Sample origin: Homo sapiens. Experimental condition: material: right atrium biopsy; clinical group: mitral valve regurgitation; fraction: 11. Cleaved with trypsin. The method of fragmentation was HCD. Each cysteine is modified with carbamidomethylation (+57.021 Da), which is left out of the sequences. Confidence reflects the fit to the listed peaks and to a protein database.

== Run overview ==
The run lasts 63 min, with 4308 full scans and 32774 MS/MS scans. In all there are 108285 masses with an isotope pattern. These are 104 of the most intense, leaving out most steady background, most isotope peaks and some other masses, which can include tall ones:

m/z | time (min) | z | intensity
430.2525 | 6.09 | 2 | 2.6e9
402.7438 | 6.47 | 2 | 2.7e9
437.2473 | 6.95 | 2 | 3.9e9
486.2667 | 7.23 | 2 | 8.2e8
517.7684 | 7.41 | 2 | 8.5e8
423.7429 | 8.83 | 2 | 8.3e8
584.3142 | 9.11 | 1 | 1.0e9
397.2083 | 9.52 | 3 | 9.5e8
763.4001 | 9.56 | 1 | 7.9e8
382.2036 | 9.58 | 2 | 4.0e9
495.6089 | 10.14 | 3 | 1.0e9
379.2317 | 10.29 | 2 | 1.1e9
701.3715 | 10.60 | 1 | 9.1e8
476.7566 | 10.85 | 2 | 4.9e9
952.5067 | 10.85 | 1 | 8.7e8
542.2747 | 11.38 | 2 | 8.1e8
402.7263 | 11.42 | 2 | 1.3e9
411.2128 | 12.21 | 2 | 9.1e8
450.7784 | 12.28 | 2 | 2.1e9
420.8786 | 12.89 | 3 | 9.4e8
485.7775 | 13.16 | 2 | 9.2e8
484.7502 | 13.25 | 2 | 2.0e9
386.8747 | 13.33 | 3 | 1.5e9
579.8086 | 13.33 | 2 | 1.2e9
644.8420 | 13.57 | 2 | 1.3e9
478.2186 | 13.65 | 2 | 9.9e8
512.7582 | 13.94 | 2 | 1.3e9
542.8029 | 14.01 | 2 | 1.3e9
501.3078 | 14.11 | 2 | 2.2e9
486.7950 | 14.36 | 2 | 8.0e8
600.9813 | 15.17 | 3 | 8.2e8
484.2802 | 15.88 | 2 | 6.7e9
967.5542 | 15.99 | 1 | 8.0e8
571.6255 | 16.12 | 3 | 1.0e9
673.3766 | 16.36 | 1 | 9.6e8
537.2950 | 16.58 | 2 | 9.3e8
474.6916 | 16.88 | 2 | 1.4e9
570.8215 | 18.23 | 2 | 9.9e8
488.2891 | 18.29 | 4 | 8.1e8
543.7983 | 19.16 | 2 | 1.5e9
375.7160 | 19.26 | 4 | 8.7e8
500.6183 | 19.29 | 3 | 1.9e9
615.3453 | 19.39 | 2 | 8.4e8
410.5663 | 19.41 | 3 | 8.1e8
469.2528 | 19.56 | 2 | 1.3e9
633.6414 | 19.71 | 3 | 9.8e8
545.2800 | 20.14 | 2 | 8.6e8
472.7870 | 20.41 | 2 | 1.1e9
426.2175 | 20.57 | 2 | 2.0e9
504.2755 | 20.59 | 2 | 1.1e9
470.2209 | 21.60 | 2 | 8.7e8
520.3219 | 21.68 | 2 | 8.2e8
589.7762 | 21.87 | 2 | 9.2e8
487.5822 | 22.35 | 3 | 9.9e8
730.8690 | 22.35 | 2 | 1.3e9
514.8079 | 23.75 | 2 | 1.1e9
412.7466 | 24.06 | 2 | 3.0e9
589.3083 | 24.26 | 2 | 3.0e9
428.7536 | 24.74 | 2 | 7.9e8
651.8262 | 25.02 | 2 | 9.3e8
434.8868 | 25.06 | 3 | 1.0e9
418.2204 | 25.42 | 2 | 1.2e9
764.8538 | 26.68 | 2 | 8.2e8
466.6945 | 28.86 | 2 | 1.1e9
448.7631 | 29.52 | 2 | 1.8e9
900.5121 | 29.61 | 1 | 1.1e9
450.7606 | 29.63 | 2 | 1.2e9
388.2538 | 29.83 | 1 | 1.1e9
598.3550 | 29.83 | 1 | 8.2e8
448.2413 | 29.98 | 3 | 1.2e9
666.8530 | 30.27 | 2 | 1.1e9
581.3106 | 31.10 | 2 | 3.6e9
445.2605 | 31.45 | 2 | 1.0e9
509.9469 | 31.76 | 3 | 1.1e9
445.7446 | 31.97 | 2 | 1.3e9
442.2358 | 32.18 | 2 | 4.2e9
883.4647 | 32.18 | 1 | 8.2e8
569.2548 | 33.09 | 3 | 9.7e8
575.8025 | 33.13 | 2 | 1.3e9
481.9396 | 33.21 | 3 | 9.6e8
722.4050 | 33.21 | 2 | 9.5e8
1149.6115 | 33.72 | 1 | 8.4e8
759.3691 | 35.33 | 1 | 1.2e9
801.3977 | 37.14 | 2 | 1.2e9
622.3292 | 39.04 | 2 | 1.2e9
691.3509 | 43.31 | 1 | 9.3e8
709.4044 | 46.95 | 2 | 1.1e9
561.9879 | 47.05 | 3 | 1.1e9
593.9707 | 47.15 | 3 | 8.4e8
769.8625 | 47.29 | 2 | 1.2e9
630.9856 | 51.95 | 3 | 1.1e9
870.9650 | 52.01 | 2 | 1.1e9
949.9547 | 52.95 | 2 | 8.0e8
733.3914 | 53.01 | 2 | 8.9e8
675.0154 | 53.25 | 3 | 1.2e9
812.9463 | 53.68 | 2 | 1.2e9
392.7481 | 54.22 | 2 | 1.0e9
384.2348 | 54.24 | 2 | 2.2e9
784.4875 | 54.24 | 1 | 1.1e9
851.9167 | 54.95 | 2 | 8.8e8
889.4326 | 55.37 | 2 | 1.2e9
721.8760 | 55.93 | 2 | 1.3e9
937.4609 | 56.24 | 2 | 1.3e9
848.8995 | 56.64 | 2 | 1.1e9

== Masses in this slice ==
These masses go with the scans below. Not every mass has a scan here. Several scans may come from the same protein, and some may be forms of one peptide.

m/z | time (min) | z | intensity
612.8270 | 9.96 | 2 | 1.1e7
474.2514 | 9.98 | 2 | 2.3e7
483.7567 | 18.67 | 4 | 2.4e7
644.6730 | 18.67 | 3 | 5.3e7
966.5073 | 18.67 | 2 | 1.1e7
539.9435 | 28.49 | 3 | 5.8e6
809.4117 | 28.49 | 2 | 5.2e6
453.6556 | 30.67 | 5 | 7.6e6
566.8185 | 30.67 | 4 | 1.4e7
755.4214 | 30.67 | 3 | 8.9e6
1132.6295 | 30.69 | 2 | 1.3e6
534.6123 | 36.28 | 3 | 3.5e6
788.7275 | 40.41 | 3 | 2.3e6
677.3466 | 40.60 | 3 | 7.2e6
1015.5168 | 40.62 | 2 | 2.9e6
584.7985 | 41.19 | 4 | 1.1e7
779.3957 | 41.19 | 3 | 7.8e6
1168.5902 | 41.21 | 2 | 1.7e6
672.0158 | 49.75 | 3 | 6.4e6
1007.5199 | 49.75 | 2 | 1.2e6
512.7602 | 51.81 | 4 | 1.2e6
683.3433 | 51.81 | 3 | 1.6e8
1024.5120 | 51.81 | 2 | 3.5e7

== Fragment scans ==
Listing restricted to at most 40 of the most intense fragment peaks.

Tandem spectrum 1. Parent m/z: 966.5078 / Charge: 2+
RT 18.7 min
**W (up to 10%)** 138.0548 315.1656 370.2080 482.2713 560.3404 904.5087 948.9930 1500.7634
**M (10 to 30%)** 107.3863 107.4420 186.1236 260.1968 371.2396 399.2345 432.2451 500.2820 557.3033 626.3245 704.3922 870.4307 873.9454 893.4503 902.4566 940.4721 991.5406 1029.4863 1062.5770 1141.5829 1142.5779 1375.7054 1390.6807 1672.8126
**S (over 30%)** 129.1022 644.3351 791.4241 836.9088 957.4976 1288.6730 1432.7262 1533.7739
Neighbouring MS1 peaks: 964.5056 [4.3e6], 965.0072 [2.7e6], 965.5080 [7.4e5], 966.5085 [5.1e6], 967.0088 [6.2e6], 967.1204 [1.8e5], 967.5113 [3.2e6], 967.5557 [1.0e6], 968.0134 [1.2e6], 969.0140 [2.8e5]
Proposed peptides:
#1 GKGGVTGSPEASISGSKGDLK [99%]
From: Neuroblast differentiation-associated protein AHNAK (AHNAK, Q09666)
Assigned peaks: y13 at 1288.6730 | parent-H2O 2+ at 957.4976 | y16 at 1533.7739 | b8 at 644.3351 | b19 2+ at 836.9088 | y15 at 1432.7262 | y8 at 791.4241 | y1-H2O at 129.1022 | b5 at 399.2345 | y2 at 260.1968 | y19 2+ at 873.9454 | y10 at 991.5406 | y4 at 432.2451 | b6 at 500.2820 | y11 at 1062.5770 | y14 at 1375.7054 | b8-H2O at 626.3245 | y7 at 704.3922 | b2 at 186.1236 | a5 at 371.2396 | b13 13C at 1142.5779 | b20 2+ at 893.4503 | b13 at 1141.5829 | b7 at 557.3033 | b10 at 870.4307 | b19 at 1672.8126 | y5 at 560.3404 | y9 at 904.5087 | b17 at 1500.7634 | int(GGVT) at 315.1656 | b6-H2O at 482.2713

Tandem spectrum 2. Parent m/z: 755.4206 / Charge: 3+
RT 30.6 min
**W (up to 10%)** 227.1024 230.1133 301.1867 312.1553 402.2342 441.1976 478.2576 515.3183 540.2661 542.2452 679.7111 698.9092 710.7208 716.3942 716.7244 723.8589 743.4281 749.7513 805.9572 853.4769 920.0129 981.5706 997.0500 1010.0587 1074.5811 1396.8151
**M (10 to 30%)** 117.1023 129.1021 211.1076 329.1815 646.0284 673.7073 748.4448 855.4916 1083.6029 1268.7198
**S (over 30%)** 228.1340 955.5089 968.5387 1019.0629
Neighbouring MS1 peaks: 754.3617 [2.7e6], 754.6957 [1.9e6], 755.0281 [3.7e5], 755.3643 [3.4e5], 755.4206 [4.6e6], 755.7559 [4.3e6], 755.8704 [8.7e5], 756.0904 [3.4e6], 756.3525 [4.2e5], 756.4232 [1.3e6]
Proposed peptides:
#1 VQTPEVDVKGKKPDIDITGPK [99%]
From: Neuroblast differentiation-associated protein AHNAK (AHNAK, Q09666)
Assigned peaks: y18 2+ at 968.5387 | y19 2+ at 1019.0629 | b2 at 228.1340 | y9 at 955.5089 | y12 at 1268.7198 | b3 at 329.1815 | b2-NH3 at 211.1076 | y18 3+ at 646.0284 | y10 at 1083.6029 | y16 2+ at 855.4916 | y14 2+ at 748.4448 | y1-H2O at 129.1021 | y5 at 515.3183 | int(PEVD) at 441.1976 | y19 3+ at 679.7111 | y15 2+ at 805.9572 | y17 2+ at 920.0129 | y7 at 743.4281 | y3 at 301.1867 | y13 at 1396.8151 | y19-H2O 2+ at 1010.0587 | y4 at 402.2342 | y20-NH3 2+ at 1074.5811 | parent-NH3 3+ at 749.7513 | int(QT) at 230.1133 | b3-NH3 at 312.1553 | int(PEVDV) at 540.2661 | y9 2+ at 478.2576 | int(PE) at 227.1024 | y13 2+ at 698.9092

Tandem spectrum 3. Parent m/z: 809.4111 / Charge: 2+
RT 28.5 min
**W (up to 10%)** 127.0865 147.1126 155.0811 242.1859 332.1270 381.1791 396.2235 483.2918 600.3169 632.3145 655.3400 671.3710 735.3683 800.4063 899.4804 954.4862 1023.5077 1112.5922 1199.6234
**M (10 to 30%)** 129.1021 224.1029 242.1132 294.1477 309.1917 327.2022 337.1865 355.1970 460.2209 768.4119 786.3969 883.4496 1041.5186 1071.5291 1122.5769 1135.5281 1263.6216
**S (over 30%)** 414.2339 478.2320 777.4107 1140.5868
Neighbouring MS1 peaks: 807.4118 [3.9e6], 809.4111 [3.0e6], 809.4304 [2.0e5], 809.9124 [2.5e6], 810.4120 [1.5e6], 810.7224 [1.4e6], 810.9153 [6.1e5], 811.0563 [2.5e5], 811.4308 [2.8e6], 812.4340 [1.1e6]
Proposed peptides:
#1 GPSLKGDLDASVPSM[Oxidation]K [99%]
From: Neuroblast differentiation-associated protein AHNAK (AHNAK, Q09666)
Assigned peaks: y4 at 478.2320 | y4-CH4SO at 414.2339 | parent-CH4SO 2+ at 777.4107 | b12 at 1140.5868 | y11 at 1135.5281 | y11-CH4SO at 1071.5291 | y1-H2O at 129.1021 | b3 at 242.1132 | b12-H2O at 1122.5769 | a4 at 327.2022 | b4-H2O at 337.1865 | y8-CH4SO at 786.3969 | b4 at 355.1970 | y4-H2O at 460.2209 | b11 at 1041.5186 | y12 at 1263.6216 | b3-H2O at 224.1029 | y2 at 294.1477 | b9 at 883.4496 | b5 at 483.2918 | y7 at 735.3683 | y12-CH4SO at 1199.6234 | b10 at 954.4862 | parent-H2O 2+ at 800.4063 | y9-CH4SO at 899.4804 | b2 at 155.0811 | a12 at 1112.5922 | a2 at 127.0865 | y7-CH4SO at 671.3710 | y3 at 381.1791 | y1 at 147.1126 | b7 at 655.3400 | y12 2+ at 632.3145 | int(PSM[Oxidation]) at 332.1270 | b11-H2O at 1023.5077 | y12-CH4SO 2+ at 600.3169 | int(LK) at 242.1859

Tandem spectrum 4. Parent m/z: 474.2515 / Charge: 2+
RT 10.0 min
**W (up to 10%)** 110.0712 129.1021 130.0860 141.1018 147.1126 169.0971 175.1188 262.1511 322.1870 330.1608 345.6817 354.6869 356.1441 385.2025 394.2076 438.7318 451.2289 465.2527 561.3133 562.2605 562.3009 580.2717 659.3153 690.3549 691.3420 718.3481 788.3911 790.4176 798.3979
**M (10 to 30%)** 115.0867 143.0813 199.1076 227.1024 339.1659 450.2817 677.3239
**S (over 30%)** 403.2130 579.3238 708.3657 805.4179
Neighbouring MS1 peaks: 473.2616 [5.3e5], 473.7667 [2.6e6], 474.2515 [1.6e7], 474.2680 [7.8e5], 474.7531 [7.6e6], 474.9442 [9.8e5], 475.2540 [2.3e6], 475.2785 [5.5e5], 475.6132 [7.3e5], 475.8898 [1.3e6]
Proposed peptides:
#1 AAPEEFRK [99%]
From: Immunoglobulin-binding protein 1 (IGBP1, P78318)
Assigned peaks: y6 2+ at 403.2130 | y5 at 708.3657 | y6 at 805.4179 | y4 at 579.3238 | a2 at 115.0867 | int(PE-CO) at 199.1076 | int(PE) at 227.1024 | y3 at 450.2817 | b2 at 143.0813 | y1-H2O at 129.1021 | y7 2+ at 438.7318 | y5-H2O at 690.3549 | y6-H2O 2+ at 394.2076 | int(PEE) at 356.1441 | y1 at 147.1126 | y4-H2O at 561.3133 | int(PEEFR) at 659.3153 | y5-NH3 at 691.3420 | y6-NH3 at 788.3911 | y5-H2O 2+ at 345.6817 | y1-NH3 at 130.0860 | int(EEFR) at 562.2605 | int(AP-CO) at 141.1018 | y5 2+ at 354.6869 | int(AP) at 169.0971 | y4-NH3 at 562.3009

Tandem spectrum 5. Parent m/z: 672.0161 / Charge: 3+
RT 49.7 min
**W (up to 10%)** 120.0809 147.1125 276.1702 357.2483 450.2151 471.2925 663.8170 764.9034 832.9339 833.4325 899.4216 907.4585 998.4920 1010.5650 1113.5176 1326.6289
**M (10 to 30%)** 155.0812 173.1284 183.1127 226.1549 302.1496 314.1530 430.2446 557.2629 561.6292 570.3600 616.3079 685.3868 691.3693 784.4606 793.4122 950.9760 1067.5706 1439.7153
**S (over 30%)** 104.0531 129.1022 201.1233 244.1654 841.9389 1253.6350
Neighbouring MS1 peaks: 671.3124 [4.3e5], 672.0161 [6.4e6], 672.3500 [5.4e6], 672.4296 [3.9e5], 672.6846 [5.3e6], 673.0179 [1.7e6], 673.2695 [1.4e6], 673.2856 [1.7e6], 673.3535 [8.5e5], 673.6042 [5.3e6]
Proposed peptides:
#1 ISMPGFKGEGPEVDVNLPK [99%]
From: Neuroblast differentiation-associated protein AHNAK (AHNAK, Q09666)
Assigned peaks: y16 2+ at 841.9389 | immonium M at 104.0531 | y2 at 244.1654 | b2 at 201.1233 | y12 at 1253.6350 | y1-H2O at 129.1022 | a2 at 173.1284 | y10 at 1067.5706 | y6 at 685.3868 | y16 3+ at 561.6292 | int(PGFK) at 430.2446 | y5 at 570.3600 | b3-H2O at 314.1530 | int(PG) at 155.0812 | int(PGF) at 302.1496 | int(PGFKGE) at 616.3079 | y7 at 784.4606 | b2-H2O at 183.1127 | y18 2+ at 950.9760 | y13 2+ at 691.3693 | y15 2+ at 793.4122 | y2-H2O at 226.1549 | y17 2+ at 907.4585 | y16-NH3 2+ at 833.4325 | y4 at 471.2925 | y16-H2O 2+ at 832.9339 | y1 at 147.1125 | y14 2+ at 764.9034 | immonium F at 120.0809 | y3 at 357.2483 | int(FK) at 276.1702

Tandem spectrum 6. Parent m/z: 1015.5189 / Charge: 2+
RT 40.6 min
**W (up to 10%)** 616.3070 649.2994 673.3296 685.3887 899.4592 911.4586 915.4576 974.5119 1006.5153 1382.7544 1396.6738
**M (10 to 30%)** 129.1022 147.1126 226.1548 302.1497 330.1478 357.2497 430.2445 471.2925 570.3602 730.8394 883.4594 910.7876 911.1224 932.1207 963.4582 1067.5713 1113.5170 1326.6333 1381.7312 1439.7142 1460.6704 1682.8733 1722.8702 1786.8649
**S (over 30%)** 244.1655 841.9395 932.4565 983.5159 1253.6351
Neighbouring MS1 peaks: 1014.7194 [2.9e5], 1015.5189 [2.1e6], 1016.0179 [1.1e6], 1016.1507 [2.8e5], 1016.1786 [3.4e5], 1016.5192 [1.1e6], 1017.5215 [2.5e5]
Compared with scan 5, the neutral mass is about 16.00 Da heavier. Recurring here: scan 5's y2, y3, y4, y5, y6, y10, y12 and y16 2+. Moved by the same mass, divided by the ion's charge: scan 5's y17 2+ to 915.4576.
Proposed peptides:
#1 ISM[Oxidation]PGFKGEGPEVDVNLPK [99%]
From: Neuroblast differentiation-associated protein AHNAK (AHNAK, Q09666)
Assigned peaks: y2 at 244.1655 | parent-CH4SO 2+ at 983.5159 | y16 2+ at 841.9395 | y12 at 1253.6351 | int(PGFK) at 430.2445 | y10 at 1067.5713 | y5 at 570.3602 | y1-H2O at 129.1022 | y16 at 1682.8733 | y13 at 1381.7312 | y1 at 147.1126 | b14 2+ at 730.8394 | y2-H2O at 226.1548 | y4 at 471.2925 | b3-H2O at 330.1478 | y3 at 357.2497 | y17-CH4SO 2+ at 883.4594 | b17 at 1786.8649 | b14 at 1460.6704 | b17-CH4SO at 1722.8702 | b9 at 963.4582 | int(PGF) at 302.1497 | b14-CH4SO at 1396.6738 | y6 at 685.3887 | parent-H2O 2+ at 1006.5153 | b9-CH4SO at 899.4592 | b13 2+ at 673.3296 | b6 at 649.2994 | int(PGFKGE) at 616.3070 | y17 2+ at 915.4576

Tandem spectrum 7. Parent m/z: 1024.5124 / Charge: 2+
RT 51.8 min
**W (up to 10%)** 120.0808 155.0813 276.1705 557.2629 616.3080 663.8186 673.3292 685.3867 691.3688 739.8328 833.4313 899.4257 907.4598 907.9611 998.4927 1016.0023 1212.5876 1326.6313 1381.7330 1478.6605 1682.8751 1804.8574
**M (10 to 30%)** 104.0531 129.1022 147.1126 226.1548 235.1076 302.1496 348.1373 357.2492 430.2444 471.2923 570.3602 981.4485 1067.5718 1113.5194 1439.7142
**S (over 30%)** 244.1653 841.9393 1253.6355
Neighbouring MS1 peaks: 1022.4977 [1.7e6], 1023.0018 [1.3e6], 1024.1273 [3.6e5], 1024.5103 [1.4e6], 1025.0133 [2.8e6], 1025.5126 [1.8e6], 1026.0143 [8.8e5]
Proposed peptides:
#1 FSMPGFKGEGPEVDVNLPK [99%]
From: Neuroblast differentiation-associated protein AHNAK (AHNAK, Q09666)
Assigned peaks: y2 at 244.1653 | y16 2+ at 841.9393 | y12 at 1253.6355 | int(PGFK) at 430.2444 | y1-H2O at 129.1022 | immonium M at 104.0531 | y5 at 570.3602 | y10 at 1067.5718 | y2-H2O at 226.1548 | int(PGF) at 302.1496 | b2 at 235.1076 | y4 at 471.2923 | y3 at 357.2492 | y1 at 147.1126 | b3-H2O at 348.1373 | b9 at 981.4485 | y13 at 1381.7330 | y17 2+ 13C at 907.9611 | int(PGFKGE) at 616.3080 | immonium F at 120.0808 | b14 2+ at 739.8328 | b14 at 1478.6605 | y6 at 685.3867 | int(PG) at 155.0813 | y16 at 1682.8751 | y17 2+ at 907.4598 | b17 at 1804.8574 | y13 2+ at 691.3688 | y16-NH3 2+ at 833.4313 | parent-NH3 2+ at 1016.0023 | int(FK) at 276.1705

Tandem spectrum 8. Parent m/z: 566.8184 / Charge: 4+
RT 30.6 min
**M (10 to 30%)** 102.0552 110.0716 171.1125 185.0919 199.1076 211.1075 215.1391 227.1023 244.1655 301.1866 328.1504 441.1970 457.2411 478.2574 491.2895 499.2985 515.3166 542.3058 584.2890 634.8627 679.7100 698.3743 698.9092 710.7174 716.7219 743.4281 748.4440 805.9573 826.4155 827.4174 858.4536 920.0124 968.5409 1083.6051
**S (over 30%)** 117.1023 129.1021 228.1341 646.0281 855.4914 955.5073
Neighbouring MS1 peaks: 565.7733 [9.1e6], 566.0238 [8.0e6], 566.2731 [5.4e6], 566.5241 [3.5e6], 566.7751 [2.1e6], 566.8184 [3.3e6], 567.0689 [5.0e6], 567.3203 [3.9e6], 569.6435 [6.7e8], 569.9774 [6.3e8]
Same neutral mass as scan 2, at another charge and at about the same time. Shared peaks include scan 2's y13 2+, y14 2+, y15 2+, y16 2+, y17 2+, y18 2+, y18 3+ and y19 3+.
Proposed peptides:
#1 VQTPEVDVKGKKPDIDITGPK [99%]
From: Neuroblast differentiation-associated protein AHNAK (AHNAK, Q09666)
Assigned peaks: y9 at 955.5073 | y18 3+ at 646.0281 | y1-H2O at 129.1021 | b2 at 228.1341 | y16 2+ at 855.4914 | int(PE) at 227.1023 | y15 2+ at 805.9573 | b2-NH3 at 211.1075 | y19 3+ at 679.7100 | y17 2+ at 920.0124 | int(TP) at 199.1076 | y9 2+ at 478.2574 | int(PEVD) at 441.1970 | y18 2+ at 968.5409 | y13 2+ at 698.9092 | y14 2+ at 748.4440 | y7 at 743.4281 | y10 at 1083.6051 | immonium E at 102.0552 | y14 3+ at 499.2985 | y10 2+ at 542.3058 | int(IT) at 215.1391 | y5 at 515.3166 | y8 at 858.4536 | y3 at 301.1866 | y12 2+ at 634.8627 | int(TP-CO) at 171.1125 | y2 at 244.1655 | int(TPE) at 328.1504

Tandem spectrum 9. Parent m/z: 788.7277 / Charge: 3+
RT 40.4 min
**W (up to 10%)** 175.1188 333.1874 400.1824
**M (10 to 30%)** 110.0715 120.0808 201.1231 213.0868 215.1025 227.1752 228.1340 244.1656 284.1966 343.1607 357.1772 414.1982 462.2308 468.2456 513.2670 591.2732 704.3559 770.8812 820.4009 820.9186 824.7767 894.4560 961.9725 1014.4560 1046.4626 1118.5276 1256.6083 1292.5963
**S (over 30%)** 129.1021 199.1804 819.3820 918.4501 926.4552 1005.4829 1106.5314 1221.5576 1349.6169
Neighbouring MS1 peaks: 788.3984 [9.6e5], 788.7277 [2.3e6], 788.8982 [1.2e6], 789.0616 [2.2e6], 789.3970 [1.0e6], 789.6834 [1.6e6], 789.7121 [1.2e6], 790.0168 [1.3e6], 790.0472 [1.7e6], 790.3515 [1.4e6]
Proposed peptides:
#1 VDINAPDVGVQGPDW[Dioxidation]HLKM[Oxidation]PK [35%]
#2 something else [65%]
From: Neuroblast differentiation-associated protein AHNAK (AHNAK, Q09666), if the peptide is right
Assigned peaks: y16 2+ at 926.4552 | y1-H2O at 129.1021 | y16-CH4SO 2+ at 894.4560 | y13 2+ at 770.8812 | y10 at 1256.6083 | b2 at 215.1025 | y2 at 244.1656 | b5 at 513.2670 | y17 2+ at 961.9725 | immonium H at 110.0715

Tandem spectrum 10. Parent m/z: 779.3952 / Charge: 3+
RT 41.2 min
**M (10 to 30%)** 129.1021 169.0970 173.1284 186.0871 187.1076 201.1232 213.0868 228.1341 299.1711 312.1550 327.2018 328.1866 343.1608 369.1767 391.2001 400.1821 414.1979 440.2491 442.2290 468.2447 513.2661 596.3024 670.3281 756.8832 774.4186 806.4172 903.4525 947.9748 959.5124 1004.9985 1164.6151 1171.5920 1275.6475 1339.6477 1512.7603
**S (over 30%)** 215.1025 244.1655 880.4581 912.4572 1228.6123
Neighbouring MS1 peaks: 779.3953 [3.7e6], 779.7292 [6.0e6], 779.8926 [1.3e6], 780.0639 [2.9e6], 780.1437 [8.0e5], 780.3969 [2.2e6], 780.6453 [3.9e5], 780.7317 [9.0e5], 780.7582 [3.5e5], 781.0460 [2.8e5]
Proposed peptides:
#1 VDINAPDVGVQGPDW[Trp->Kynurenin]HLKM[Oxidation]PK [85%]
#2 something else [15%]
From: Neuroblast differentiation-associated protein AHNAK (AHNAK, Q09666)
Assigned peaks: y16 2+ at 912.4572 | y16-CH4SO 2+ at 880.4581 | b2 at 215.1025 | y10 at 1228.6123 | y2 at 244.1655 | int(IN) at 228.1341 | int(PDVGV) at 468.2447 | y13 2+ at 756.8832 | y14 2+ at 806.4172 | b5 at 513.2661 | int(DIN) at 343.1608 | y17 2+ at 947.9748 | int(DINA) at 414.1979 | int(PD) at 213.0868 | y3 at 391.2001 | int(PDV) at 312.1550 | int(NA) at 186.0871 | int(PDVG) at 369.1767 | y1-H2O at 129.1021 | y10-CH4SO at 1164.6151 | y11-NH3 at 1339.6477 | a2 at 187.1076 | y18 2+ at 1004.9985 | int(INA) at 299.1711 | y9 at 1171.5920 | y14-CH4SO 2+ at 774.4186 | int(PDVGVQ) at 596.3024 | y16-H2O 2+ at 903.4525 | b3 at 328.1866 | y13 at 1512.7603 | b4 at 442.2290 | y11-NH3 2+ at 670.3281 | y7 at 959.5124 | int(AP) at 169.0970 | y3-CH4SO at 327.2018

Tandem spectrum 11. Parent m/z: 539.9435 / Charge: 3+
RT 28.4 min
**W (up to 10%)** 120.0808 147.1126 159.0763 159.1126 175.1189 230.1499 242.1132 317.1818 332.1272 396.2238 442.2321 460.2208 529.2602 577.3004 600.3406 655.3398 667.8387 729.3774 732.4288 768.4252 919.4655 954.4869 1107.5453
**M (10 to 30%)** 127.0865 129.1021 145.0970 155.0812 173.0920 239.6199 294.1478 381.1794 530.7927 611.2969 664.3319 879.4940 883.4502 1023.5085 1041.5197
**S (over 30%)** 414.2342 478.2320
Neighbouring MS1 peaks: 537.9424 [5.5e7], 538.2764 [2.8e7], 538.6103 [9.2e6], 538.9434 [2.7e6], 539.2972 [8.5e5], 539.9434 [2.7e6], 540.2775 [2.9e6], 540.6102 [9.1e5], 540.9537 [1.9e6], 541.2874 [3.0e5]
Same neutral mass as scan 3, at another charge and at about the same time. Shared peaks include scan 3's b7, b9, b10, b11, y1, y2, y3 and y4.
Proposed peptides:
#1 GPSLKGDLDASVPSM[Oxidation]K [99%]
From: Neuroblast differentiation-associated protein AHNAK (AHNAK, Q09666)
Assigned peaks: y4 at 478.2320 | y4-CH4SO at 414.2342 | y1-H2O at 129.1021 | b9 at 883.4502 | b11-H2O at 1023.5085 | a2 at 127.0865 | y4 2+ at 239.6199 | y3 at 381.1794 | b2 at 155.0812 | b11 at 1041.5197 | y6 at 664.3319 | y2 at 294.1478 | y4-H2O at 460.2208 | y5 at 577.3004 | b8 at 768.4252 | b7 at 655.3398 | b10 at 954.4869 | y2-CH4SO at 230.1499 | y1 at 147.1126 | b9 2+ at 442.2321 | y3-CH4SO at 317.1818 | b3 at 242.1132 | int(AS) at 159.0763 | int(PSM[Oxidation]) at 332.1272

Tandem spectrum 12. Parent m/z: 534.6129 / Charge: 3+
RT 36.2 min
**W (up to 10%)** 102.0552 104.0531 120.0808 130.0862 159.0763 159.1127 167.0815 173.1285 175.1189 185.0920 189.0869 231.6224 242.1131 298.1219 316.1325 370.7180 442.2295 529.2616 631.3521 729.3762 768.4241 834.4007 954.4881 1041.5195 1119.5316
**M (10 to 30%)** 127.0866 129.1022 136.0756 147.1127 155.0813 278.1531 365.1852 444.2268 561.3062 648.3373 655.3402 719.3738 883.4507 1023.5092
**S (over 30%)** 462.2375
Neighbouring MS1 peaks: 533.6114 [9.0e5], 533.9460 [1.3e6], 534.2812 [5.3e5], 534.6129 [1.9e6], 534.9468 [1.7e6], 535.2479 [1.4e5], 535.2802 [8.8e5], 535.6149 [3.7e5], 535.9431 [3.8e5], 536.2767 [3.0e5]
Compared with scan 3, the neutral mass is about 15.99 Da lighter. The peaks in common include scan 3's b2, b3, b7, b9, b10, b11 and y1. Moved by the same mass: that scan's y2 to 278.1531, y3 to 365.1852, y4 to 462.2375, y7 to 719.3738, y11 to 1119.5316.
Proposed peptides:
#1 GPSLKGDLDASVPSMK [99%]
From: Neuroblast differentiation-associated protein AHNAK (AHNAK, Q09666)
Assigned peaks: y4 at 462.2375 | y6 at 648.3373 | y1-H2O at 129.1022 | a2 at 127.0866 | b9 at 883.4507 | y7 at 719.3738 | b2 at 155.0813 | y5 at 561.3062 | y2 at 278.1531 | b7 at 655.3402 | y3 at 365.1852 | y4-H2O at 444.2268 | b11-H2O at 1023.5092 | y1 at 147.1127 | y8 at 834.4007 | b8 at 768.4241 | int(PS) at 185.0920 | b11 at 1041.5195 | int(AS) at 159.0763 | int(PSM-H2O) at 298.1219 | b3 at 242.1131 | b10 at 954.4881 | int(PS-H2O) at 167.0815 | int(PSM) at 316.1325 | y11 at 1119.5316 | y4 2+ at 231.6224 | b9 2+ at 442.2295 | y1-NH3 at 130.0862 | immonium M at 104.0531

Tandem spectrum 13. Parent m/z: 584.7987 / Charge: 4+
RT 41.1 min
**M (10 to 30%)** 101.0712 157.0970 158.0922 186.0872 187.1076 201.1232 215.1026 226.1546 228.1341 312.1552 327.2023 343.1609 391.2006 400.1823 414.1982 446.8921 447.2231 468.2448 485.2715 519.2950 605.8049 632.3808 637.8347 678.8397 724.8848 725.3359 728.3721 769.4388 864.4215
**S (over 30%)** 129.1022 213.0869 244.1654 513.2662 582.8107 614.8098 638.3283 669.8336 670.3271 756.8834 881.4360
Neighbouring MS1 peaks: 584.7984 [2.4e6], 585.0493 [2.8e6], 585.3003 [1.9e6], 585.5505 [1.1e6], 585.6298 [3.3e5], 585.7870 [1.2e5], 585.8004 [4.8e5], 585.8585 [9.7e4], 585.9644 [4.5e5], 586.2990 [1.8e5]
Same neutral mass as scan 10, at another charge and at about the same time. The peaks in common include scan 10's b2, b5, y2, y3 and y13 2+.
Proposed peptides:
#1 VDINAPDVGVQGPDW[Trp->Kynurenin]HLKM[Oxidation]PK [85%]
#2 something else [15%]
From: Neuroblast differentiation-associated protein AHNAK (AHNAK, Q09666)
Assigned peaks: y10 2+ at 614.8098 | y2 at 244.1654 | b5 at 513.2662 | y1-H2O at 129.1022 | y13 2+ at 756.8834 | int(PD) at 213.0869 | b9 at 881.4360 | y11-H2O 2+ at 669.8336 | y10-CH4SO 2+ at 582.8107 | y3 at 391.2006 | int(PDVGV) at 468.2448 | b2 at 215.1026 | int(DINA) at 414.1982 | int(IN) at 228.1341 | immonium Q at 101.0712 | y11 2+ at 678.8397 | int(NA) at 186.0872 | y6 at 769.4388 | a2 at 187.1076 | y2-H2O at 226.1546 | int(PDV) at 312.1552 | int(DIN) at 343.1609 | y4 at 519.2950 | y13-CH4SO 2+ at 724.8848 | y5 at 632.3808 | y3-CH4SO at 327.2023 | int(VG) at 157.0970 | y10-H2O 2+ at 605.8049 | y12 2+ at 728.3721 | int(NA-CO) at 158.0922 | a5 at 485.2715

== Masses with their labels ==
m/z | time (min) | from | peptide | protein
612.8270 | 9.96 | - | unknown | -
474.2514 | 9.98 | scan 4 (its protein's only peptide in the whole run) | AAPEEFRK | IGBP1 (rests on one peptide)
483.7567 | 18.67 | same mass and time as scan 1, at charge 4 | GKGGVTGSPEASISGSKGDLK | AHNAK
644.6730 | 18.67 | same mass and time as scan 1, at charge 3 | GKGGVTGSPEASISGSKGDLK | AHNAK
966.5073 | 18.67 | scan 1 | GKGGVTGSPEASISGSKGDLK | AHNAK
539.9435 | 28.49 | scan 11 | GPSLKGDLDASVPSM[Oxidation]K | AHNAK
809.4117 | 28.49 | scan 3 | GPSLKGDLDASVPSM[Oxidation]K | AHNAK
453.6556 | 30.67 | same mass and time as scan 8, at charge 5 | VQTPEVDVKGKKPDIDITGPK | AHNAK
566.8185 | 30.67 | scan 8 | VQTPEVDVKGKKPDIDITGPK | AHNAK
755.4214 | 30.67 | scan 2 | VQTPEVDVKGKKPDIDITGPK | AHNAK
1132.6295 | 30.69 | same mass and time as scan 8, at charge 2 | VQTPEVDVKGKKPDIDITGPK | AHNAK
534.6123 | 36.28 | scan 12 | GPSLKGDLDASVPSMK | AHNAK
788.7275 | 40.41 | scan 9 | VDINAPDVGVQGPDW[Dioxidation]HLKM[Oxidation]PK (only a guess) | AHNAK, if the peptide is right
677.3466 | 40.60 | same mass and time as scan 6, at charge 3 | ISM[Oxidation]PGFKGEGPEVDVNLPK | AHNAK
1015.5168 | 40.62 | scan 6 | ISM[Oxidation]PGFKGEGPEVDVNLPK | AHNAK
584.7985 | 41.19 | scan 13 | VDINAPDVGVQGPDW[Trp->Kynurenin]HLKM[Oxidation]PK | AHNAK
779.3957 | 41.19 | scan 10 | VDINAPDVGVQGPDW[Trp->Kynurenin]HLKM[Oxidation]PK | AHNAK
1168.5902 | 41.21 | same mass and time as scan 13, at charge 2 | VDINAPDVGVQGPDW[Trp->Kynurenin]HLKM[Oxidation]PK | AHNAK
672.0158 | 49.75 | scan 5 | ISMPGFKGEGPEVDVNLPK | AHNAK
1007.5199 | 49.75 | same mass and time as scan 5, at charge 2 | ISMPGFKGEGPEVDVNLPK | AHNAK
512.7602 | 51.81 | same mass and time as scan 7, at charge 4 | FSMPGFKGEGPEVDVNLPK | AHNAK
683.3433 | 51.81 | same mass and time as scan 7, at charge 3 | FSMPGFKGEGPEVDVNLPK | AHNAK
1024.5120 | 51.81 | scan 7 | FSMPGFKGEGPEVDVNLPK | AHNAK

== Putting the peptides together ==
- Scans 1, 2, 3, 5, 6, 7, 8, 10, 11, 12 and 13: 6 peptides of Neuroblast differentiation-associated protein AHNAK (AHNAK, Q09666). These scans cover residues 2251-2269, 2620-2640, 3158-3176, 3364-3384, 5308-5323 and 5724-5744 of its 5890 residues. Scan 9 may belong here too.